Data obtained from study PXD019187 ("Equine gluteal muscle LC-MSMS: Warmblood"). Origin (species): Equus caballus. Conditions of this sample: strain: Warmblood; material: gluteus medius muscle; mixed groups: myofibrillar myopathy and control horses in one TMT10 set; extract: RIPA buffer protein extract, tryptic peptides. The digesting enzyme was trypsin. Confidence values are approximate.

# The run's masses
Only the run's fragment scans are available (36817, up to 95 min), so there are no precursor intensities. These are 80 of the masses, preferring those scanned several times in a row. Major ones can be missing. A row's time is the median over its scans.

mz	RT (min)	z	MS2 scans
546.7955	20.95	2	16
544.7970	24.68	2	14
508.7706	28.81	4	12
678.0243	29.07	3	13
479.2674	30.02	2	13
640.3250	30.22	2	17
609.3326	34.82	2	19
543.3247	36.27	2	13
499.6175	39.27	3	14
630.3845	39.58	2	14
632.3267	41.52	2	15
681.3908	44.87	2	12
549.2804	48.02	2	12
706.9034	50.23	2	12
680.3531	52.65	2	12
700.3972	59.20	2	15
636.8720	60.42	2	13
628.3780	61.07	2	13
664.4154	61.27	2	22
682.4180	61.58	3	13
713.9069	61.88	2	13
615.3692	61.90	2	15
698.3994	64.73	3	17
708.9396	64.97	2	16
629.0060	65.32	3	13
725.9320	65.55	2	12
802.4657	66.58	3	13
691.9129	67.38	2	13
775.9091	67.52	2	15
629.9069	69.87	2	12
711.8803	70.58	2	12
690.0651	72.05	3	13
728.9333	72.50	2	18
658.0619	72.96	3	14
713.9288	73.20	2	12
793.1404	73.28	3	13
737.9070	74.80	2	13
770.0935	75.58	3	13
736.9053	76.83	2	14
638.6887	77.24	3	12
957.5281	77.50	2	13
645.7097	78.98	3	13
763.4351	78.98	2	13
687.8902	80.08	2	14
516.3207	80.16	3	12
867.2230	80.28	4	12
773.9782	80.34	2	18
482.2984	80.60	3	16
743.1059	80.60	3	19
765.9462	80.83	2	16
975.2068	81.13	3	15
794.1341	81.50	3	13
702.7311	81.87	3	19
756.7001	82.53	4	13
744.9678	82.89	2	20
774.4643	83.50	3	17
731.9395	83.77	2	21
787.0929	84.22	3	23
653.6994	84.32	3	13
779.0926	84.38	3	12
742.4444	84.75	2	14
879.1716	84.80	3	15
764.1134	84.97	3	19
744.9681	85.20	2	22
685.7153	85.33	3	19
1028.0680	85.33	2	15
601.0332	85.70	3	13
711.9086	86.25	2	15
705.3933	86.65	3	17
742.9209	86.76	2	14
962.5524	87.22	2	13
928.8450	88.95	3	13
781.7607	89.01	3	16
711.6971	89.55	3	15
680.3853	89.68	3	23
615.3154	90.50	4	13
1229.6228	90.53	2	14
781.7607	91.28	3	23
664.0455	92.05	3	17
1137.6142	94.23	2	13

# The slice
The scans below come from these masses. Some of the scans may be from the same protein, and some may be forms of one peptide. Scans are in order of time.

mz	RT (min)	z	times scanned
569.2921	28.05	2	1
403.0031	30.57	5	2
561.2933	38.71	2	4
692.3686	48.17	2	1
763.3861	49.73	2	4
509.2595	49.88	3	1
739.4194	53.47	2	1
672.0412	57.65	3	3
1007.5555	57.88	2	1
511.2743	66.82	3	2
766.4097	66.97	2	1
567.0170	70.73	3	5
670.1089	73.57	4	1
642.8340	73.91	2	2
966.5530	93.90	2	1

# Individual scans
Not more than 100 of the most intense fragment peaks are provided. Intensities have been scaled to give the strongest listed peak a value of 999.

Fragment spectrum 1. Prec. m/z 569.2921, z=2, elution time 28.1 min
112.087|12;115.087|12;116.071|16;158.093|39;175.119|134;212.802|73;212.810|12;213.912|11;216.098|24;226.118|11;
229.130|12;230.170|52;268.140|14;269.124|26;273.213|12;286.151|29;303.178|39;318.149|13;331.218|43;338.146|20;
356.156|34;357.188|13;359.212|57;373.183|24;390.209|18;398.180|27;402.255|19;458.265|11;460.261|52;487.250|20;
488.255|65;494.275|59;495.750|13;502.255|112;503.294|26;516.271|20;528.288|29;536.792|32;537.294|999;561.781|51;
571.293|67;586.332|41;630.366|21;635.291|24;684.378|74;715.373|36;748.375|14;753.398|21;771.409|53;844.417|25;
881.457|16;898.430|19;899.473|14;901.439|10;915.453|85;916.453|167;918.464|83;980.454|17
Assigned peaks: y1 +R (175.119); y2 +Q (303.178); y3 +S (390.209); y4 +L (503.294); b1 +[+229.1629]-E (359.212); b2 +E (488.255); b3 +M[+15.9949] (635.291); b4 +L (748.375); y1-NH3 (158.093); y2-NH3 (286.151); y3-NH3 (373.183); y5-CH4SO (586.332); y6-CH4SO (715.373); b3-CH4SO (571.293); b4-CH4SO (684.378); b5-CH4SO (771.409); b6-CH4SO (899.473); a1 (331.218); a2 (460.261); precursor-CH4SO^2 (537.294); R-NH3 immonium (112.087); cleaved tag (230.170)
Peptide: [+229.1629]-EEM[+15.9949]LSQR - 99%

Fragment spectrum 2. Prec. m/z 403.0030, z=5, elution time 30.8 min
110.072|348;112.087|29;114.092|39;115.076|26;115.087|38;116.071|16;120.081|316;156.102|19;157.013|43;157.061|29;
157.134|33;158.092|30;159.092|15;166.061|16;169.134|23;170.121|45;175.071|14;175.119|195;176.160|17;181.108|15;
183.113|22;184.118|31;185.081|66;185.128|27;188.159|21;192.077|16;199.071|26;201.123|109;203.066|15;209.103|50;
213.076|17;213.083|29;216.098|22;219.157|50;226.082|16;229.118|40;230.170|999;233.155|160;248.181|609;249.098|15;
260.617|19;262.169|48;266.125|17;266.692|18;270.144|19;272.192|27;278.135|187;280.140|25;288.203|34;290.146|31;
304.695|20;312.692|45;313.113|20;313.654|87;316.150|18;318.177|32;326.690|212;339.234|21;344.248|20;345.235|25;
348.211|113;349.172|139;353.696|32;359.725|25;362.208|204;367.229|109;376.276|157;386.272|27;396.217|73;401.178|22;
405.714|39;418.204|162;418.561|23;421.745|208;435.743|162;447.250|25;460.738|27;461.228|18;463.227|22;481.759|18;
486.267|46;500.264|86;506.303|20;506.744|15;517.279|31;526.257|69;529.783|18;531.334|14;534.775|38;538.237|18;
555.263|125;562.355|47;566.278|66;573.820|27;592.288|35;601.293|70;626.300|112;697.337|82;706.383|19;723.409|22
Assigned peaks: y1 +R (175.119); y2 +D (290.146); y3 +Q (418.204); y4 +H (555.263); y4^2 (278.135); y5 +A (626.300); y5^2 (313.654); y6 +A (697.337); y6^2 (349.172); y7^2 +L (405.714); y8^2 +D (463.227); y9^2 +S (506.744); b1 +[+229.1629]-R (386.272); b2^2 +H (262.169); b3^2 +E (326.690); b4 +A (723.409); b4^2 (362.208); b5^2 +F (435.743); b6^2 +E (500.264); b8^2 +SD (601.293); y1-NH3 (158.092); y3-NH3 (401.178); y4-NH3 (538.237); b2-NH3 (506.303); b3-NH3^2 (318.177); b4-NH3 (706.383); b4-NH3^2 (353.696); b7-H2O^2 (534.775); b8-H2O^2 (592.288); int(LA-CO) (157.134); int(SD-CO) (175.071); int(AH-CO) (181.108); int(LA) (185.128); int(DL-CO) (201.123); int(SD) (203.066); int(AH) (209.103); int(DL) (229.118); int(HQ) (266.125); int(AAH) (280.140); int(SDL) (316.150); H immonium (110.072); R-NH3 immonium (112.087); F immonium (120.081); cleaved tag (230.170)
Peptide: [+229.1629]-RHEAFESDLAAHQDR - 99%

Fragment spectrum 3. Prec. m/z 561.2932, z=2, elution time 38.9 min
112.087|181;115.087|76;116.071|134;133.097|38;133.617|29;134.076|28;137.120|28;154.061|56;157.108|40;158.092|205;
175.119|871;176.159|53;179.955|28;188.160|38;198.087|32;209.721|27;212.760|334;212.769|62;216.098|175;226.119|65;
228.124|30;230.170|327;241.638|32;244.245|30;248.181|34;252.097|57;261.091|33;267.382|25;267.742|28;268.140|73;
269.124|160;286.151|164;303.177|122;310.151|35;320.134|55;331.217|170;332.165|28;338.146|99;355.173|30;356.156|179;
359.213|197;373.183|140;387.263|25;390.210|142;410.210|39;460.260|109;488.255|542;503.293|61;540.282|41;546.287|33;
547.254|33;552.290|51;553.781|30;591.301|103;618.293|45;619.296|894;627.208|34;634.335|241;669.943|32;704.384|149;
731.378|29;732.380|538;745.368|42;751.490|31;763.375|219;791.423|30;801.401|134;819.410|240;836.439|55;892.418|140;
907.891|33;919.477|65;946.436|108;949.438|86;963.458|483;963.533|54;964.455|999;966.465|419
Compared with scan 1, this peptide measures about 16.00 Da lighter. Recurring here: scan 1's b1, b2, y1, y2, y3 and y4. Moved by the same mass: that scan's b3 to 619.296, b4 to 732.380.
Assigned peaks: y1 +R (175.119); y2 +Q (303.177); y3 +S (390.210); y4 +L (503.293); y5 +M (634.335); y6 +E (763.375); b1 +[+229.1629]-E (359.213); b2 +E (488.255); b3 +M (619.296); b4 +L (732.380); b5 +S (819.410); y1-H2O (157.108); y1-NH3 (158.092); y2-NH3 (286.151); y3-NH3 (373.183); y6-H2O (745.368); b5-H2O (801.401); a1 (331.217); a2 (460.260); a3 (591.301); a4 (704.384); a5 (791.423); precursor-H2O^2 (552.290); int(SQ-H2O) (198.087); int(SQ) (216.098); int(EM) (261.091); int(MLS) (332.165); R-NH3 immonium (112.087); cleaved tag (230.170)
Peptide: [+229.1629]-EEMLSQR - 99%

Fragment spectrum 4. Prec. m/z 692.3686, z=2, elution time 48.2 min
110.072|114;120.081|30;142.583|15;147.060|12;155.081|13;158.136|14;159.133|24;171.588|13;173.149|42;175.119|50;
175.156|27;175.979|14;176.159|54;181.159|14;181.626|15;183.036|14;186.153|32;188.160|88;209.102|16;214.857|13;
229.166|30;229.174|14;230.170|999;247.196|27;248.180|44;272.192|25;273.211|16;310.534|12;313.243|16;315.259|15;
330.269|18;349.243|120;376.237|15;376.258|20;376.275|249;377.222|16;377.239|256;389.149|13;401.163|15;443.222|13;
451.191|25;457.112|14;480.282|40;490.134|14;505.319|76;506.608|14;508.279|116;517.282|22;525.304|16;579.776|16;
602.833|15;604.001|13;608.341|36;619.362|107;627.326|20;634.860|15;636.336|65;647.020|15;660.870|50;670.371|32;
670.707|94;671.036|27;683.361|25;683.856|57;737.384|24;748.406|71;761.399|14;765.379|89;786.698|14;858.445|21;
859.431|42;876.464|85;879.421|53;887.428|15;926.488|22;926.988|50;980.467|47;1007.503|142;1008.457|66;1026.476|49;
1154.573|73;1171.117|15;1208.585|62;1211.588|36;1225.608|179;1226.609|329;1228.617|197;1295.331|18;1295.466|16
Assigned peaks: y1 +K[+229.1629] (376.275); y2 +E (505.319); y3 +N (619.362); y4 +E (748.406); y5 +Q (876.464); y6 +M (1007.503); b1 +[+229.1629]-F (377.239); b2 +M (508.279); b3 +Q (636.336); b4 +E (765.379); b5 +N (879.421); b6 +E (1008.457); y5-H2O (858.445); y5-NH3 (859.431); a1 (349.243); a2 (480.282); a3 (608.341); a4 (737.384); a6 (980.467); precursor-H2O^2 (683.361); precursor-NH3^2 (683.856); int(MQE) (389.149); F immonium (120.081); cleaved tag (230.170)
Peptide: [+229.1629]-FMQENEK[+229.1629] - 99%

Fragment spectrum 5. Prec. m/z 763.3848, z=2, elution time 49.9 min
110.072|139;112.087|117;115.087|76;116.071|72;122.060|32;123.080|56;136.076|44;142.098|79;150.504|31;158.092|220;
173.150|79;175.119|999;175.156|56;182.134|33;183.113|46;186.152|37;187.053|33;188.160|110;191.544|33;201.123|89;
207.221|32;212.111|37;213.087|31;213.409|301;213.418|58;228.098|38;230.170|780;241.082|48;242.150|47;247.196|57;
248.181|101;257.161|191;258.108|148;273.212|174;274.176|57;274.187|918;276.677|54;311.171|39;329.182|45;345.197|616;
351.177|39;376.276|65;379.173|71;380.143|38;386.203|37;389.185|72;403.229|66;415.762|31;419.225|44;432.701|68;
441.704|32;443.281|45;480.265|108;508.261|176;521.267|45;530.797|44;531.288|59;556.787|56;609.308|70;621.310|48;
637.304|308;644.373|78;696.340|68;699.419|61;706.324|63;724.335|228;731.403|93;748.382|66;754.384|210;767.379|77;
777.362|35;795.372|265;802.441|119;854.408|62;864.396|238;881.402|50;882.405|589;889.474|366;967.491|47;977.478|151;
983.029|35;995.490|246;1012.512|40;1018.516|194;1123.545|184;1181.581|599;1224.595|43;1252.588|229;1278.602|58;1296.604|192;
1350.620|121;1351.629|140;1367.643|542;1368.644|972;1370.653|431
Assigned peaks: y1 +R (175.119); y2 +V (274.187); y3 +E (403.229); y4 +Q (531.288); y5 +L (644.373); y6 +S (731.403); y7 +A (802.441); y8 +S (889.474); y9 +E (1018.516); y10 +Y (1181.581); b1 +[+229.1629]-D (345.197); b2 +Y (508.261); b3 +E (637.304); b4 +S (724.335); b5 +A (795.372); b6 +S (882.405); b7 +L (995.490); b8 +Q (1123.545); b9 +E (1252.588); y1-NH3 (158.092); y2-NH3 (257.161); y3-NH3 (386.203); b4-H2O (706.324); b5-H2O (777.362); b6-H2O (864.396); b7-H2O (977.478); a2 (480.265); a3 (609.308); a4 (696.340); a5 (767.379); a6 (854.408); a7 (967.491); a9 (1224.595); precursor-H2O^2 (754.384); int(SL-H2O) (183.113); int(SL) (201.123); int(LQ) (242.150); int(QE) (258.108); int(SLQ-H2O) (311.171); int(SLQ) (329.182); int(YES) (380.143); R-NH3 immonium (112.087); Y immonium (136.076); cleaved tag (230.170)
Peptide: [+229.1629]-DYESASLQEVR - 99%

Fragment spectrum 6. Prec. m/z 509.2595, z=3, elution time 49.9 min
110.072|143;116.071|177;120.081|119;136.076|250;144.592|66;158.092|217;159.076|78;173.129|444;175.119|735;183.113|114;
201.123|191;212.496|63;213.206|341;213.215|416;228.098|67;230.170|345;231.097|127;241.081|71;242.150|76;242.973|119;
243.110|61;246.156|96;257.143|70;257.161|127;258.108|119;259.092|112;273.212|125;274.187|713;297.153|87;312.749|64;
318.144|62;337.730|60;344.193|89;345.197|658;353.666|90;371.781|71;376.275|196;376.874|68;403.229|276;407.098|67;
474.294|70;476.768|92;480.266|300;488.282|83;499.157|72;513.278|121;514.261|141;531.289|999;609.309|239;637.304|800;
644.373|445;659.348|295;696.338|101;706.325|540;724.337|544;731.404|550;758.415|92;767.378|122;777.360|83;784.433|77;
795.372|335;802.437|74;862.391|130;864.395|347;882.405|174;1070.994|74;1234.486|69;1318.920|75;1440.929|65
The same neutral mass as scan 5, at another charge and at about the same time. The peaks in common include scan 5's b6, y1, y2, y3, y4, y5, y6 and y7.
Assigned peaks: y1 +R (175.119); y2 +V (274.187); y3 +E (403.229); y4 +Q (531.289); y5 +L (644.373); y6 +S (731.404); y7 +A (802.437); b1 +[+229.1629]-D (345.197); b3 +YE (637.304); b4 +S (724.337); b5 +A (795.372); b6 +S (882.405); y1-NH3 (158.092); y2-NH3 (257.161); y4-H2O (513.278); y4-NH3 (514.261); y4-H2O^2 (257.143); y7-H2O (784.433); b4-H2O (706.325); b5-H2O (777.360); b6-H2O (864.395); a2 (480.266); a3 (609.309); a4 (696.338); a5 (767.378); int(SA) (159.076); int(SL-CO) (173.129); int(SL-H2O) (183.113); int(SL) (201.123); int(LQ) (242.150); int(QE) (258.108); Y immonium (136.076); cleaved tag (230.170)
Peptide: [+229.1629]-DYESASLQEVR - 99%

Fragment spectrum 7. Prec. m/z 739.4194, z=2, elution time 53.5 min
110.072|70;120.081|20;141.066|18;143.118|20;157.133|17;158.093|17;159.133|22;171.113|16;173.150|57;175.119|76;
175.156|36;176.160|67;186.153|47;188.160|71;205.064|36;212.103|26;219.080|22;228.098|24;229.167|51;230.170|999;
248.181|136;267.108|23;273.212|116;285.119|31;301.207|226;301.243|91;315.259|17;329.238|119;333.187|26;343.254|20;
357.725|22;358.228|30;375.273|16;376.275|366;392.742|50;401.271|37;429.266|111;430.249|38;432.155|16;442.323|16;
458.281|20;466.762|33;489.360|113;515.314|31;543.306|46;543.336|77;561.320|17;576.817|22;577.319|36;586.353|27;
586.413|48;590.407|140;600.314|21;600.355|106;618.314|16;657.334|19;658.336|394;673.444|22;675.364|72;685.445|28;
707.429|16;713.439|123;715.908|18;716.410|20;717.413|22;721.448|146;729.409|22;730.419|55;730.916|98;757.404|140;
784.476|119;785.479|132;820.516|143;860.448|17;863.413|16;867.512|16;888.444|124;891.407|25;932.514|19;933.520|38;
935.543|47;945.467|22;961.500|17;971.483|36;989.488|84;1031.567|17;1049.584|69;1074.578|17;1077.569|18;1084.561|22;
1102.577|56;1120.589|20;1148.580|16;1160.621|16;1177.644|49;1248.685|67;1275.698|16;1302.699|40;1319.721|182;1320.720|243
Assigned peaks: y1 +K[+229.1629] (376.275); y2 +L (489.360); y3 +T (590.407); y4 +M (721.448); y5 +V (820.516); y6 +D (935.543); y7 +N (1049.584); y8 +Q (1177.644); b1 +[+229.1629]-A (301.207); b2 +Q (429.266); b3 +N (543.306); b4 +D (658.336); b5 +V (757.404); b6 +M (888.444); b7 +T (989.488); b8 +L (1102.577); y7-H2O (1031.567); y8-NH3 (1160.621); b7-H2O (971.483); b8-H2O (1084.561); a1 (273.212); a2 (401.271); a3 (515.314); a5 (729.409); a6 (860.448); a7 (961.500); a8 (1074.578); precursor-H2O^2 (730.419); precursor-NH3^2 (730.916); cleaved tag (230.170)
Peptide: [+229.1629]-AQNDVMTLK[+229.1629] - 99%

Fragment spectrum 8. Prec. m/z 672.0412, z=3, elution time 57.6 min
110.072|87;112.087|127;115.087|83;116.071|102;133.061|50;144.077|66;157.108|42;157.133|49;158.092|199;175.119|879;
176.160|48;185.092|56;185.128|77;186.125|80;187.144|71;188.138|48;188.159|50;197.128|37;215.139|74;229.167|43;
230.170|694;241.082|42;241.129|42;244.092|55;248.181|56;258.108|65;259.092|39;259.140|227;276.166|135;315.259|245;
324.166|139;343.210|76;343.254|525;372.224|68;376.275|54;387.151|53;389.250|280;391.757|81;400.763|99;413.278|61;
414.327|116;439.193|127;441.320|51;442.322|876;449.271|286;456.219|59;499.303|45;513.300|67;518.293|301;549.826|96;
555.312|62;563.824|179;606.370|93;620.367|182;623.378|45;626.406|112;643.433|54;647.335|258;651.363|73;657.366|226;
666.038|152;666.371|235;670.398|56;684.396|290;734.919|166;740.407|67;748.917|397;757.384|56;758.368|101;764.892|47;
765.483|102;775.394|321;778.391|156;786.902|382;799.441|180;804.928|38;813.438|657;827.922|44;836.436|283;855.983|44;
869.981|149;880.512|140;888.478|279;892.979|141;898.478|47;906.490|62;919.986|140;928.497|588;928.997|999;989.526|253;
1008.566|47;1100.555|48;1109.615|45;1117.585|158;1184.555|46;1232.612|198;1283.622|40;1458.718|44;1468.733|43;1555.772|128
Assigned peaks: y1 +R (175.119); y2 +T (276.166); y3 +L (389.250); y4 +E (518.293); y5 +E (647.335); y6 +Q (775.394); y7 +L (888.478); y8 +T (989.526); y9 +Q (1117.585); y10 +D (1232.612); y13^2 +PSR (786.902); y14^2 +V (836.436); b1 +[+229.1629]-L (343.254); b2 +V (442.322); b4 +PS (626.406); b5^2 +R (391.757); b6^2 +D (449.271); b7^2 +Q (513.300); b8^2 +T (563.824); b9^2 +L (620.367); b10^2 +Q (684.396); b11^2 +E (748.917); b12^2 +E (813.438); b13^2 +L (869.981); y1-H2O (157.108); y1-NH3 (158.092); y2-NH3 (259.140); y3-NH3 (372.224); y3-H2O^2 (186.125); y6-H2O (757.384); y6-NH3 (758.368); y9-NH3 (1100.555); y12-NH3 (1458.718); y13-NH3 (1555.772); y13-NH3^2 (778.391); y14-NH3^2 (827.922); b5-NH3 (765.483); b6-NH3 (880.512); b7-NH3 (1008.566); b8-NH3 (1109.615); b8-NH3^2 (555.312); b11-NH3^2 (740.407); b12-NH3^2 (804.928); a1 (315.259); a2 (414.327); precursor-H2O^3 (666.038); precursor-NH3^3 (666.371); int(PS) (185.092); int(TL-CO) (187.144); int(VP) (197.128); int(TL) (215.139); int(EE-H2O) (241.082); int(DQ) (244.092); int(QE) (258.108); int(EE) (259.092); int(QEE) (387.151); int(PSRD) (456.219); R-NH3 immonium (112.087); cleaved tag (230.170)
Peptide: [+229.1629]-LVPSRDQTLQEELTR - 99%

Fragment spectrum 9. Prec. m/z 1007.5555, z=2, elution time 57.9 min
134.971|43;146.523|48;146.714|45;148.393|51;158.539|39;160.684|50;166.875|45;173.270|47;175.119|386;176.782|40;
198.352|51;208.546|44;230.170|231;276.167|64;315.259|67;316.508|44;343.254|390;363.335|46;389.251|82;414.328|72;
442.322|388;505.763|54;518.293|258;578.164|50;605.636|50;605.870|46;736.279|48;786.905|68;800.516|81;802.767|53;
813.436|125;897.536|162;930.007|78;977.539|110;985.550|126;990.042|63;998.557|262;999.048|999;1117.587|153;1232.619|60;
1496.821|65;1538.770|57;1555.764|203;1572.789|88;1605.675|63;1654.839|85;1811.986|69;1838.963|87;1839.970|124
Same neutral mass as scan 8, in a different charge state and at about the same time. Shared peaks include scan 8's b12^2, y1, y2, y3, y4, y9, y10 and y13^2.
Assigned peaks: y1 +R (175.119); y2 +T (276.167); y3 +L (389.251); y4 +E (518.293); y9 (1117.587); y10 +D (1232.619); y13 +PSR (1572.789); y13^2 (786.905); b1 +[+229.1629]-L (343.254); b2 +V (442.322); b6 (897.536); b11 (1496.821); b12^2 +E (813.436); y13-NH3 (1555.764); y14-NH3 (1654.839); a1 (315.259); a2 (414.328); precursor-H2O^2 (998.557); precursor-NH3^2 (999.048); cleaved tag (230.170)
Peptide: [+229.1629]-LVPSRDQTLQEELTR - 99%

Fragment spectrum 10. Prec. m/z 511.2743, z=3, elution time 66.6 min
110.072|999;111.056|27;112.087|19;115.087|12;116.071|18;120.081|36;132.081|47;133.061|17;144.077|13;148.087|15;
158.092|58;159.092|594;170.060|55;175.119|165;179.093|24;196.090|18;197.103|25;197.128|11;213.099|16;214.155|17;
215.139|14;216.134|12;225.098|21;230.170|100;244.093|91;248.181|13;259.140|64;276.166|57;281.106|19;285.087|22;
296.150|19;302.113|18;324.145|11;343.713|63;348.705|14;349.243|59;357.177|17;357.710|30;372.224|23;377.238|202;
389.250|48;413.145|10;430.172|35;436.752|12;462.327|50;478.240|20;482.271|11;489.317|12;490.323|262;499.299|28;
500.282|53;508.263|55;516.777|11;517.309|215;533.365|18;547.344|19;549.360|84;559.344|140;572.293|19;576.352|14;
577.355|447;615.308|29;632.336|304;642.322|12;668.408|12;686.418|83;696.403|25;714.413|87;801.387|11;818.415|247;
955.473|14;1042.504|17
Assigned peaks: y1 +R (175.119); y2 +T (276.166); y3 +L (389.250); y4 +Q (517.309); y5 +D (632.336); y6 +W (818.415); y7 +H (955.473); y7^2 (478.240); y8 +S (1042.504); b1 +[+229.1629]-F (377.238); b2 +L (490.323); b3 +S (577.355); b4 +H (714.413); b4^2 (357.710); b6^2 +WD (508.263); b7^2 +Q (572.293); y1-NH3 (158.092); y2-NH3 (259.140); y3-NH3 (372.224); y4-H2O (499.299); y4-NH3 (500.282); y5-NH3 (615.308); y6-NH3 (801.387); b3-H2O (559.344); b4-H2O (696.403); b4-H2O^2 (348.705); a1 (349.243); a2 (462.327); a3 (549.360); a4 (686.418); int(SH-CO) (197.103); int(LT-H2O) (197.128); int(LT) (215.139); int(SH) (225.098); int(DQ) (244.093); int(HW-CO) (296.150); int(WD) (302.113); int(HW) (324.145); int(DQL) (357.177); int(WDQ) (430.172); H immonium (110.072); R-NH3 immonium (112.087); F immonium (120.081); W immonium (159.092); cleaved tag (230.170)
Peptide: [+229.1629]-FLSHWDQLTR - 99%

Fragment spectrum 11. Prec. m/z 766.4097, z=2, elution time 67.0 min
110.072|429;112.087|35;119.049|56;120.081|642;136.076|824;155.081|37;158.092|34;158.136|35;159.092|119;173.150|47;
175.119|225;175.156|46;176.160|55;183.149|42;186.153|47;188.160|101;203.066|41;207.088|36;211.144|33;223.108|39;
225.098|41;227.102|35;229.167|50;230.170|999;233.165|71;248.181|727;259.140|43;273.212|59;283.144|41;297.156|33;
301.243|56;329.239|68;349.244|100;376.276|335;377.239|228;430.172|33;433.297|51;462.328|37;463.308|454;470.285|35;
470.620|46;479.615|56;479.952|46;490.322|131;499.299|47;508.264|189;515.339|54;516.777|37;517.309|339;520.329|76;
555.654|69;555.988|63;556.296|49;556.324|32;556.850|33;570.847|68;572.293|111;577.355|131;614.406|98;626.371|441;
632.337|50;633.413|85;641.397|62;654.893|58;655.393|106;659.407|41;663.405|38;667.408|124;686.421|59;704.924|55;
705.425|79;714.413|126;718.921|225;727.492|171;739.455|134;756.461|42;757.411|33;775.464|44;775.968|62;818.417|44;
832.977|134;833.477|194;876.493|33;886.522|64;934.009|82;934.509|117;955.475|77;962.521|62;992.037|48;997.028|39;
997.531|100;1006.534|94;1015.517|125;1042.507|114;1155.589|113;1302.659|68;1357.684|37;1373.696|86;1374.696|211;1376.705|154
The same neutral mass as scan 10, at another charge and at about the same time. The peaks in common include that scan's b6^2, b7^2, y1, y4, y5, y6, y7 and y8.
Assigned peaks: y1 +R (175.119); y4 +QLT (517.309); y5 +D (632.337); y6 +W (818.417); y7 +H (955.475); y8 +S (1042.507); y9 +L (1155.589); b1 +[+229.1629]-F (377.239); b2 +L (490.322); b3 +S (577.355); b4 +H (714.413); b6 +WD (1015.517); b6^2 (508.264); b7^2 +Q (572.293); y1-NH3 (158.092); y2-NH3 (259.140); y4-H2O (499.299); a1 (349.244); a2 (462.328); a4 (686.421); precursor-H2O^2 (757.411); int(WDQ) (430.172); H immonium (110.072); R-NH3 immonium (112.087); F immonium (120.081); W immonium (159.092); cleaved tag (230.170)
Peptide: [+229.1629]-FLSHWDQLTR - 99%

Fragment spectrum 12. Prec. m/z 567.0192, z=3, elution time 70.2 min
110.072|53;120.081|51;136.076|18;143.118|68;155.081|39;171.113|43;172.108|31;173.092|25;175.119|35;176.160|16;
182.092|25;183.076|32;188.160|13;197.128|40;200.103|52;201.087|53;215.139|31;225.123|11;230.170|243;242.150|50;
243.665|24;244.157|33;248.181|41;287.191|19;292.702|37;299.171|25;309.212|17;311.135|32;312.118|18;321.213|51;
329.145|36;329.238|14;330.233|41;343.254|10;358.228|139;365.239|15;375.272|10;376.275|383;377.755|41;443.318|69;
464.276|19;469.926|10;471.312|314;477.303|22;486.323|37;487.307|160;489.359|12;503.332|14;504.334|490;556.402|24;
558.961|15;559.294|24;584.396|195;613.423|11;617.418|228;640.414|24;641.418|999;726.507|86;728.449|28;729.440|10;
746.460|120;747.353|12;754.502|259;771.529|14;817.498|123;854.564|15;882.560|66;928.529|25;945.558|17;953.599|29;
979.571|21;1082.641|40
Assigned peaks: y1 +K[+229.1629] (376.275); y2 +Q (504.334); y3 +I (617.418); y3^2 (309.212); y4 +E (746.460); y5 +A (817.498); y6 +Q (945.558); b1 +[+229.1629]-G (287.191); b2 +A (358.228); b3 +I (471.312); b4 +L (584.396); b5 +G (641.418); b6 +I (754.502); b7 +Q (882.560); b8 +A (953.599); b9 +E (1082.641); y2-H2O (486.323); y2-NH3 (487.307); y2-NH3^2 (244.157); y4-H2O (728.449); y4-NH3 (729.440); y6-NH3 (928.529); y6-H2O^2 (464.276); a2 (330.233); a3 (443.318); a4 (556.402); a5 (613.423); a6 (726.507); a7 (854.564); int(LG-CO) (143.118); int(LG) (171.113); int(QA-CO) (172.108); int(AE-CO) (173.092); int(AE-H2O) (183.076); int(QA) (200.103); int(AE) (201.087); int(IQ) (242.150); int(GIQ) (299.171); int(QAE-H2O) (311.135); int(QAE) (329.145); cleaved tag (230.170)
Peptide: [+229.1629]-GAILGIQAEIQK[+229.1629] - 99%

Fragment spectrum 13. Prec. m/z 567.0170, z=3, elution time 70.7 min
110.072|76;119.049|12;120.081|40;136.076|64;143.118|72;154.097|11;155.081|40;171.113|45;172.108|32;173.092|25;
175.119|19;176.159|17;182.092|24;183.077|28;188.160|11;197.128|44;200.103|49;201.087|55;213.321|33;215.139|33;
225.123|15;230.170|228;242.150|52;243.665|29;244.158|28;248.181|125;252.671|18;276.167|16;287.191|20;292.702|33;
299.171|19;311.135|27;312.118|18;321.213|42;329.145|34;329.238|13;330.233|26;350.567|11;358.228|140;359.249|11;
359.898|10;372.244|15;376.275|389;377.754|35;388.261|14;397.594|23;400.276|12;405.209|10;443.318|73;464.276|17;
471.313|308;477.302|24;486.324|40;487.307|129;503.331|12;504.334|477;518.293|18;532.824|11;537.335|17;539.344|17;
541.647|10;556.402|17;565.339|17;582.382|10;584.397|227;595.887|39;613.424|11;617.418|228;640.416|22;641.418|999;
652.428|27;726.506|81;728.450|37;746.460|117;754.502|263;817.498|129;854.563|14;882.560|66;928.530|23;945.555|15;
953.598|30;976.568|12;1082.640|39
The same precursor as scan 12. The peaks in common include scan 12's b8, b9, y1, y2, y3, y4, y5 and y6.
Assigned peaks: y1 +K[+229.1629] (376.275); y2 +Q (504.334); y2^2 (252.671); y3 +I (617.418); y4 +E (746.460); y5 +A (817.498); y6 +Q (945.555); b1 +[+229.1629]-G (287.191); b2 +A (358.228); b3 +I (471.313); b4 +L (584.397); b5 +G (641.418); b6 +I (754.502); b7 +Q (882.560); b8 +A (953.598); b9 +E (1082.640); y1-NH3 (359.249); y2-H2O (486.324); y2-NH3 (487.307); y2-NH3^2 (244.158); y4-H2O (728.450); y6-NH3 (928.530); y6-H2O^2 (464.276); a2 (330.233); a3 (443.318); a4 (556.402); a5 (613.424); a6 (726.506); a7 (854.563); int(LG-CO) (143.118); int(LG) (171.113); int(QA-CO) (172.108); int(AE-CO) (173.092); int(AE-H2O) (183.077); int(QA) (200.103); int(AE) (201.087); int(IQ) (242.150); int(GIQ) (299.171); int(QAE-H2O) (311.135); int(QAE) (329.145); cleaved tag (230.170)
Peptide: [+229.1629]-GAILGIQAEIQK[+229.1629] - 99%

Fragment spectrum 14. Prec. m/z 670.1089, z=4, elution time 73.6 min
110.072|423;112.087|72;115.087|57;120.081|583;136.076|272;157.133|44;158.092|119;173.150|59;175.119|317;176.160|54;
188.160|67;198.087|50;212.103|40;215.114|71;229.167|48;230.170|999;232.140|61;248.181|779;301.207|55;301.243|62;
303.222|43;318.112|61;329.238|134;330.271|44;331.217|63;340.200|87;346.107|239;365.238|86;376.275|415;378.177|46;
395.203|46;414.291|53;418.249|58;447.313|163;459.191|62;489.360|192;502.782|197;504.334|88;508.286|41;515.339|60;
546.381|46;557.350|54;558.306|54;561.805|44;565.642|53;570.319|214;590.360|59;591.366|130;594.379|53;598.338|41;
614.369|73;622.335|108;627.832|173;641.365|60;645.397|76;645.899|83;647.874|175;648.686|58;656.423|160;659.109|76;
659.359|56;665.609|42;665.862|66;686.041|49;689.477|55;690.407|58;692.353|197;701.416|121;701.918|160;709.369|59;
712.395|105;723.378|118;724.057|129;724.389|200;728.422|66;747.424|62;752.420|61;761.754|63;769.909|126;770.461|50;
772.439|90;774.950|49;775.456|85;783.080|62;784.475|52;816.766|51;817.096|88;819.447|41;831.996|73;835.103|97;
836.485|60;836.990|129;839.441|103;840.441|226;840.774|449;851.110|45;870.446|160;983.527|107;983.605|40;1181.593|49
Assigned peaks: y1 +R (175.119); y2 +G (232.140); y3 +Y (395.203); y4 +L (508.286); y6 +TN (723.378); y7 +F (870.446); y8 +I (983.527); y9^2 +R (570.319); y10^2 +D (627.832); y11^2 +E (692.353); y18^3 (783.080); b1 +[+229.1629]-T (331.217); b2 +S (418.249); b4 +FG (622.335); b5 +S (709.369); b7^2 +LK[+229.1629] (590.360); b8^2 +D (647.874); b9^2 +E (712.395); b10^2 +D (769.909); b11^3 +R (565.642); b14^3 +IFT (686.041); b15^3 +N (724.057); b16^3 +L (761.754); y1-NH3 (158.092); y2-NH3 (215.114); y3-NH3 (378.177); y9-NH3^2 (561.805); b11-NH3^2 (839.441); a1 (303.222); precursor-H2O^4 (665.609); precursor-NH3^4 (665.862); R-NH3 immonium (112.087); F immonium (120.081); Y immonium (136.076); cleaved tag (230.170); b15^3 iso1 (724.389)
Peptide: [+229.1629]-TSFGSLK[+229.1629]DEDRIFTNLYGR - 99%

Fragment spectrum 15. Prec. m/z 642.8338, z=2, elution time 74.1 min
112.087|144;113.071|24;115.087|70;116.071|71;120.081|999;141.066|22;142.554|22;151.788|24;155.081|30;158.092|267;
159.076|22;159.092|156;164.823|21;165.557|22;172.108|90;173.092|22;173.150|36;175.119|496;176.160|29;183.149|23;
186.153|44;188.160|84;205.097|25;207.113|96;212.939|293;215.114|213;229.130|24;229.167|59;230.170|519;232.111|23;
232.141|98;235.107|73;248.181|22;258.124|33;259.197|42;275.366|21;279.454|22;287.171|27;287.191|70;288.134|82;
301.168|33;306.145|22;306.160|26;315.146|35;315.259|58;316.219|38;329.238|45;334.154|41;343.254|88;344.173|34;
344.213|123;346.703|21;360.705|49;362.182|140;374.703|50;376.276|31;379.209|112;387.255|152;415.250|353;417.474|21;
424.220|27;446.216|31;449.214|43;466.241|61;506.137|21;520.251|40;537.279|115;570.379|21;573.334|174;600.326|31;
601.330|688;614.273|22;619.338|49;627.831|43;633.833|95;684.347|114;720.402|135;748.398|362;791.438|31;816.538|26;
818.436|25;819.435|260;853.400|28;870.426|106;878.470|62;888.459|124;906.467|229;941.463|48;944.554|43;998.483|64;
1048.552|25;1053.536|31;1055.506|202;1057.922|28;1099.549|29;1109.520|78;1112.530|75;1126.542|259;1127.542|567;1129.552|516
Assigned peaks: y1 +R (175.119); y2 +G (232.141); y3 +F (379.209); y4 +S (466.241); y5 +A (537.279); y6 +F (684.347); y7 +W (870.426); y8 +A (941.463); y9 +G (998.483); b1 +[+229.1629]-G (287.191); b2 +G (344.213); b3 +A (415.250); b4 +W (601.330); b5 +F (748.398); b6 +A (819.435); b7 +S (906.467); b8 +F (1053.536); y1-NH3 (158.092); y2-NH3 (215.114); y3-NH3 (362.182); y4-NH3 (449.214); y5-NH3 (520.251); y7-NH3 (853.400); b7-H2O (888.459); a1 (259.197); a2 (316.219); a3 (387.255); a4 (573.334); a5 (720.402); a6 (791.438); a7 (878.470); precursor-H2O^2 (633.833); int(AS-H2O) (141.066); int(AS) (159.076); int(FG) (205.097); int(SF-CO) (207.113); int(SF) (235.107); int(AW) (258.124); int(FAS-H2O) (288.134); int(FAS) (306.145); int(WF-CO) (306.160); int(GAW) (315.146); int(WF) (334.154); R-NH3 immonium (112.087); F immonium (120.081); W immonium (159.092); cleaved tag (230.170)
Peptide: [+229.1629]-GGAWFASFGR - 99%

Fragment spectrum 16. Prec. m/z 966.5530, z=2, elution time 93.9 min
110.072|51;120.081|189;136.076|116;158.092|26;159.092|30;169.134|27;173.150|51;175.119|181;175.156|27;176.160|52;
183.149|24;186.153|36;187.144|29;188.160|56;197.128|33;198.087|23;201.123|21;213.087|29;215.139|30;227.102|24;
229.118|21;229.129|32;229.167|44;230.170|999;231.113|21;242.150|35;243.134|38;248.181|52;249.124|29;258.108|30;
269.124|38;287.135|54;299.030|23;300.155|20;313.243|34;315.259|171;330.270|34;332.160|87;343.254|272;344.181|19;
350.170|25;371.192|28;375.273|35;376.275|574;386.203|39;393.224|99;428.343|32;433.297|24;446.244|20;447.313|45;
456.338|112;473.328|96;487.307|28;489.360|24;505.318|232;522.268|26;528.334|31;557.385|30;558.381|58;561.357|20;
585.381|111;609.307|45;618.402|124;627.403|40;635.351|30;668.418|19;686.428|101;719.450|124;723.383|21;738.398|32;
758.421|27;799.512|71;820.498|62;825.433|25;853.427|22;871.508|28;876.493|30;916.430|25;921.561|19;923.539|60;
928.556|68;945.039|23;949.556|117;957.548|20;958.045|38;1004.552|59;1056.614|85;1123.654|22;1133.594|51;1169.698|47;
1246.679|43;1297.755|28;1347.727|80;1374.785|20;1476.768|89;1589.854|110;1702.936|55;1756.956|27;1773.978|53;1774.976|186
Assigned peaks: y1 +R (175.119); y3 +FA (393.224); y4 +E (522.268); y5 +L (635.351); y7 +LQ (876.493); y8 +Q (1004.552); y9 +E (1133.594); y10 +I (1246.679); y11 +T (1347.727); y12 +E (1476.768); y13 +L (1589.854); b1 +[+229.1629]-L (343.254); b2 +L (456.338); b3 +E (585.381); b4 +T (686.428); b5 +I (799.512); b6 +E (928.556); b7 +Q (1056.614); b8 +L (1169.698); b9 +Q (1297.755); y1-NH3 (158.092); y2-NH3 (229.129); b4-H2O (668.418); a1 (315.259); a2 (428.343); a3 (557.385); precursor-H2O^2 (957.548); precursor-NH3^2 (958.045); int(LET) (344.181); int(IEQ) (371.192); F immonium (120.081); cleaved tag (230.170)
Peptide: [+229.1629]-LLETIEQLQLEFAR - 99%

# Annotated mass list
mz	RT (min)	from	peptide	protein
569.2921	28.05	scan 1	[+229.1629]-EEM[+15.9949]LSQR	ACTN3
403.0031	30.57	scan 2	[+229.1629]-RHEAFESDLAAHQDR	ACTN3
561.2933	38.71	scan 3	[+229.1629]-EEMLSQR	ACTN3
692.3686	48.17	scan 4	[+229.1629]-FMQENEK[+229.1629]	BCAP29
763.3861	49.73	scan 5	[+229.1629]-DYESASLQEVR	ACTN3
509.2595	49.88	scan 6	[+229.1629]-DYESASLQEVR	ACTN3
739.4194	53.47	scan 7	[+229.1629]-AQNDVMTLK[+229.1629]	BCAP29
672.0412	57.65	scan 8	[+229.1629]-LVPSRDQTLQEELTR	ACTN3
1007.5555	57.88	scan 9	[+229.1629]-LVPSRDQTLQEELTR	ACTN3
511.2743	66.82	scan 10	[+229.1629]-FLSHWDQLTR	ECHS1
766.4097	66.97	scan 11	[+229.1629]-FLSHWDQLTR	ECHS1
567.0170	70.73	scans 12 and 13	[+229.1629]-GAILGIQAEIQK[+229.1629]	ACTN3
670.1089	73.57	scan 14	[+229.1629]-TSFGSLK[+229.1629]DEDRIFTNLYGR	NDUFV1
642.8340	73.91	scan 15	[+229.1629]-GGAWFASFGR	NDUFV1
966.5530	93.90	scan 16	[+229.1629]-LLETIEQLQLEFAR	ACTN3

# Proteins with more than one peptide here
- Scans 1, 2, 3, 5, 6, 8, 9, 12, 13 and 16: 6 peptides of Actinin alpha 3 (ACTN3, E7D103). These scans cover residues 429-446, 451-465, 518-531, 581-592 and 625-639 of its 902 residues.
- Scans 4 and 7: 2 peptides of B-cell receptor-associated protein (BCAP29, F6ZWF1). These scans cover residues 151-157 and 203-211 of its 244 residues.
- Scans 14 and 15: 2 peptides of NADH dehydrogenase [ubiquinone] flavoprotein 1, mitochondrial (NDUFV1, A0A9L0R3F8). These scans cover residues 30-48 and 258-267 of its 538 residues.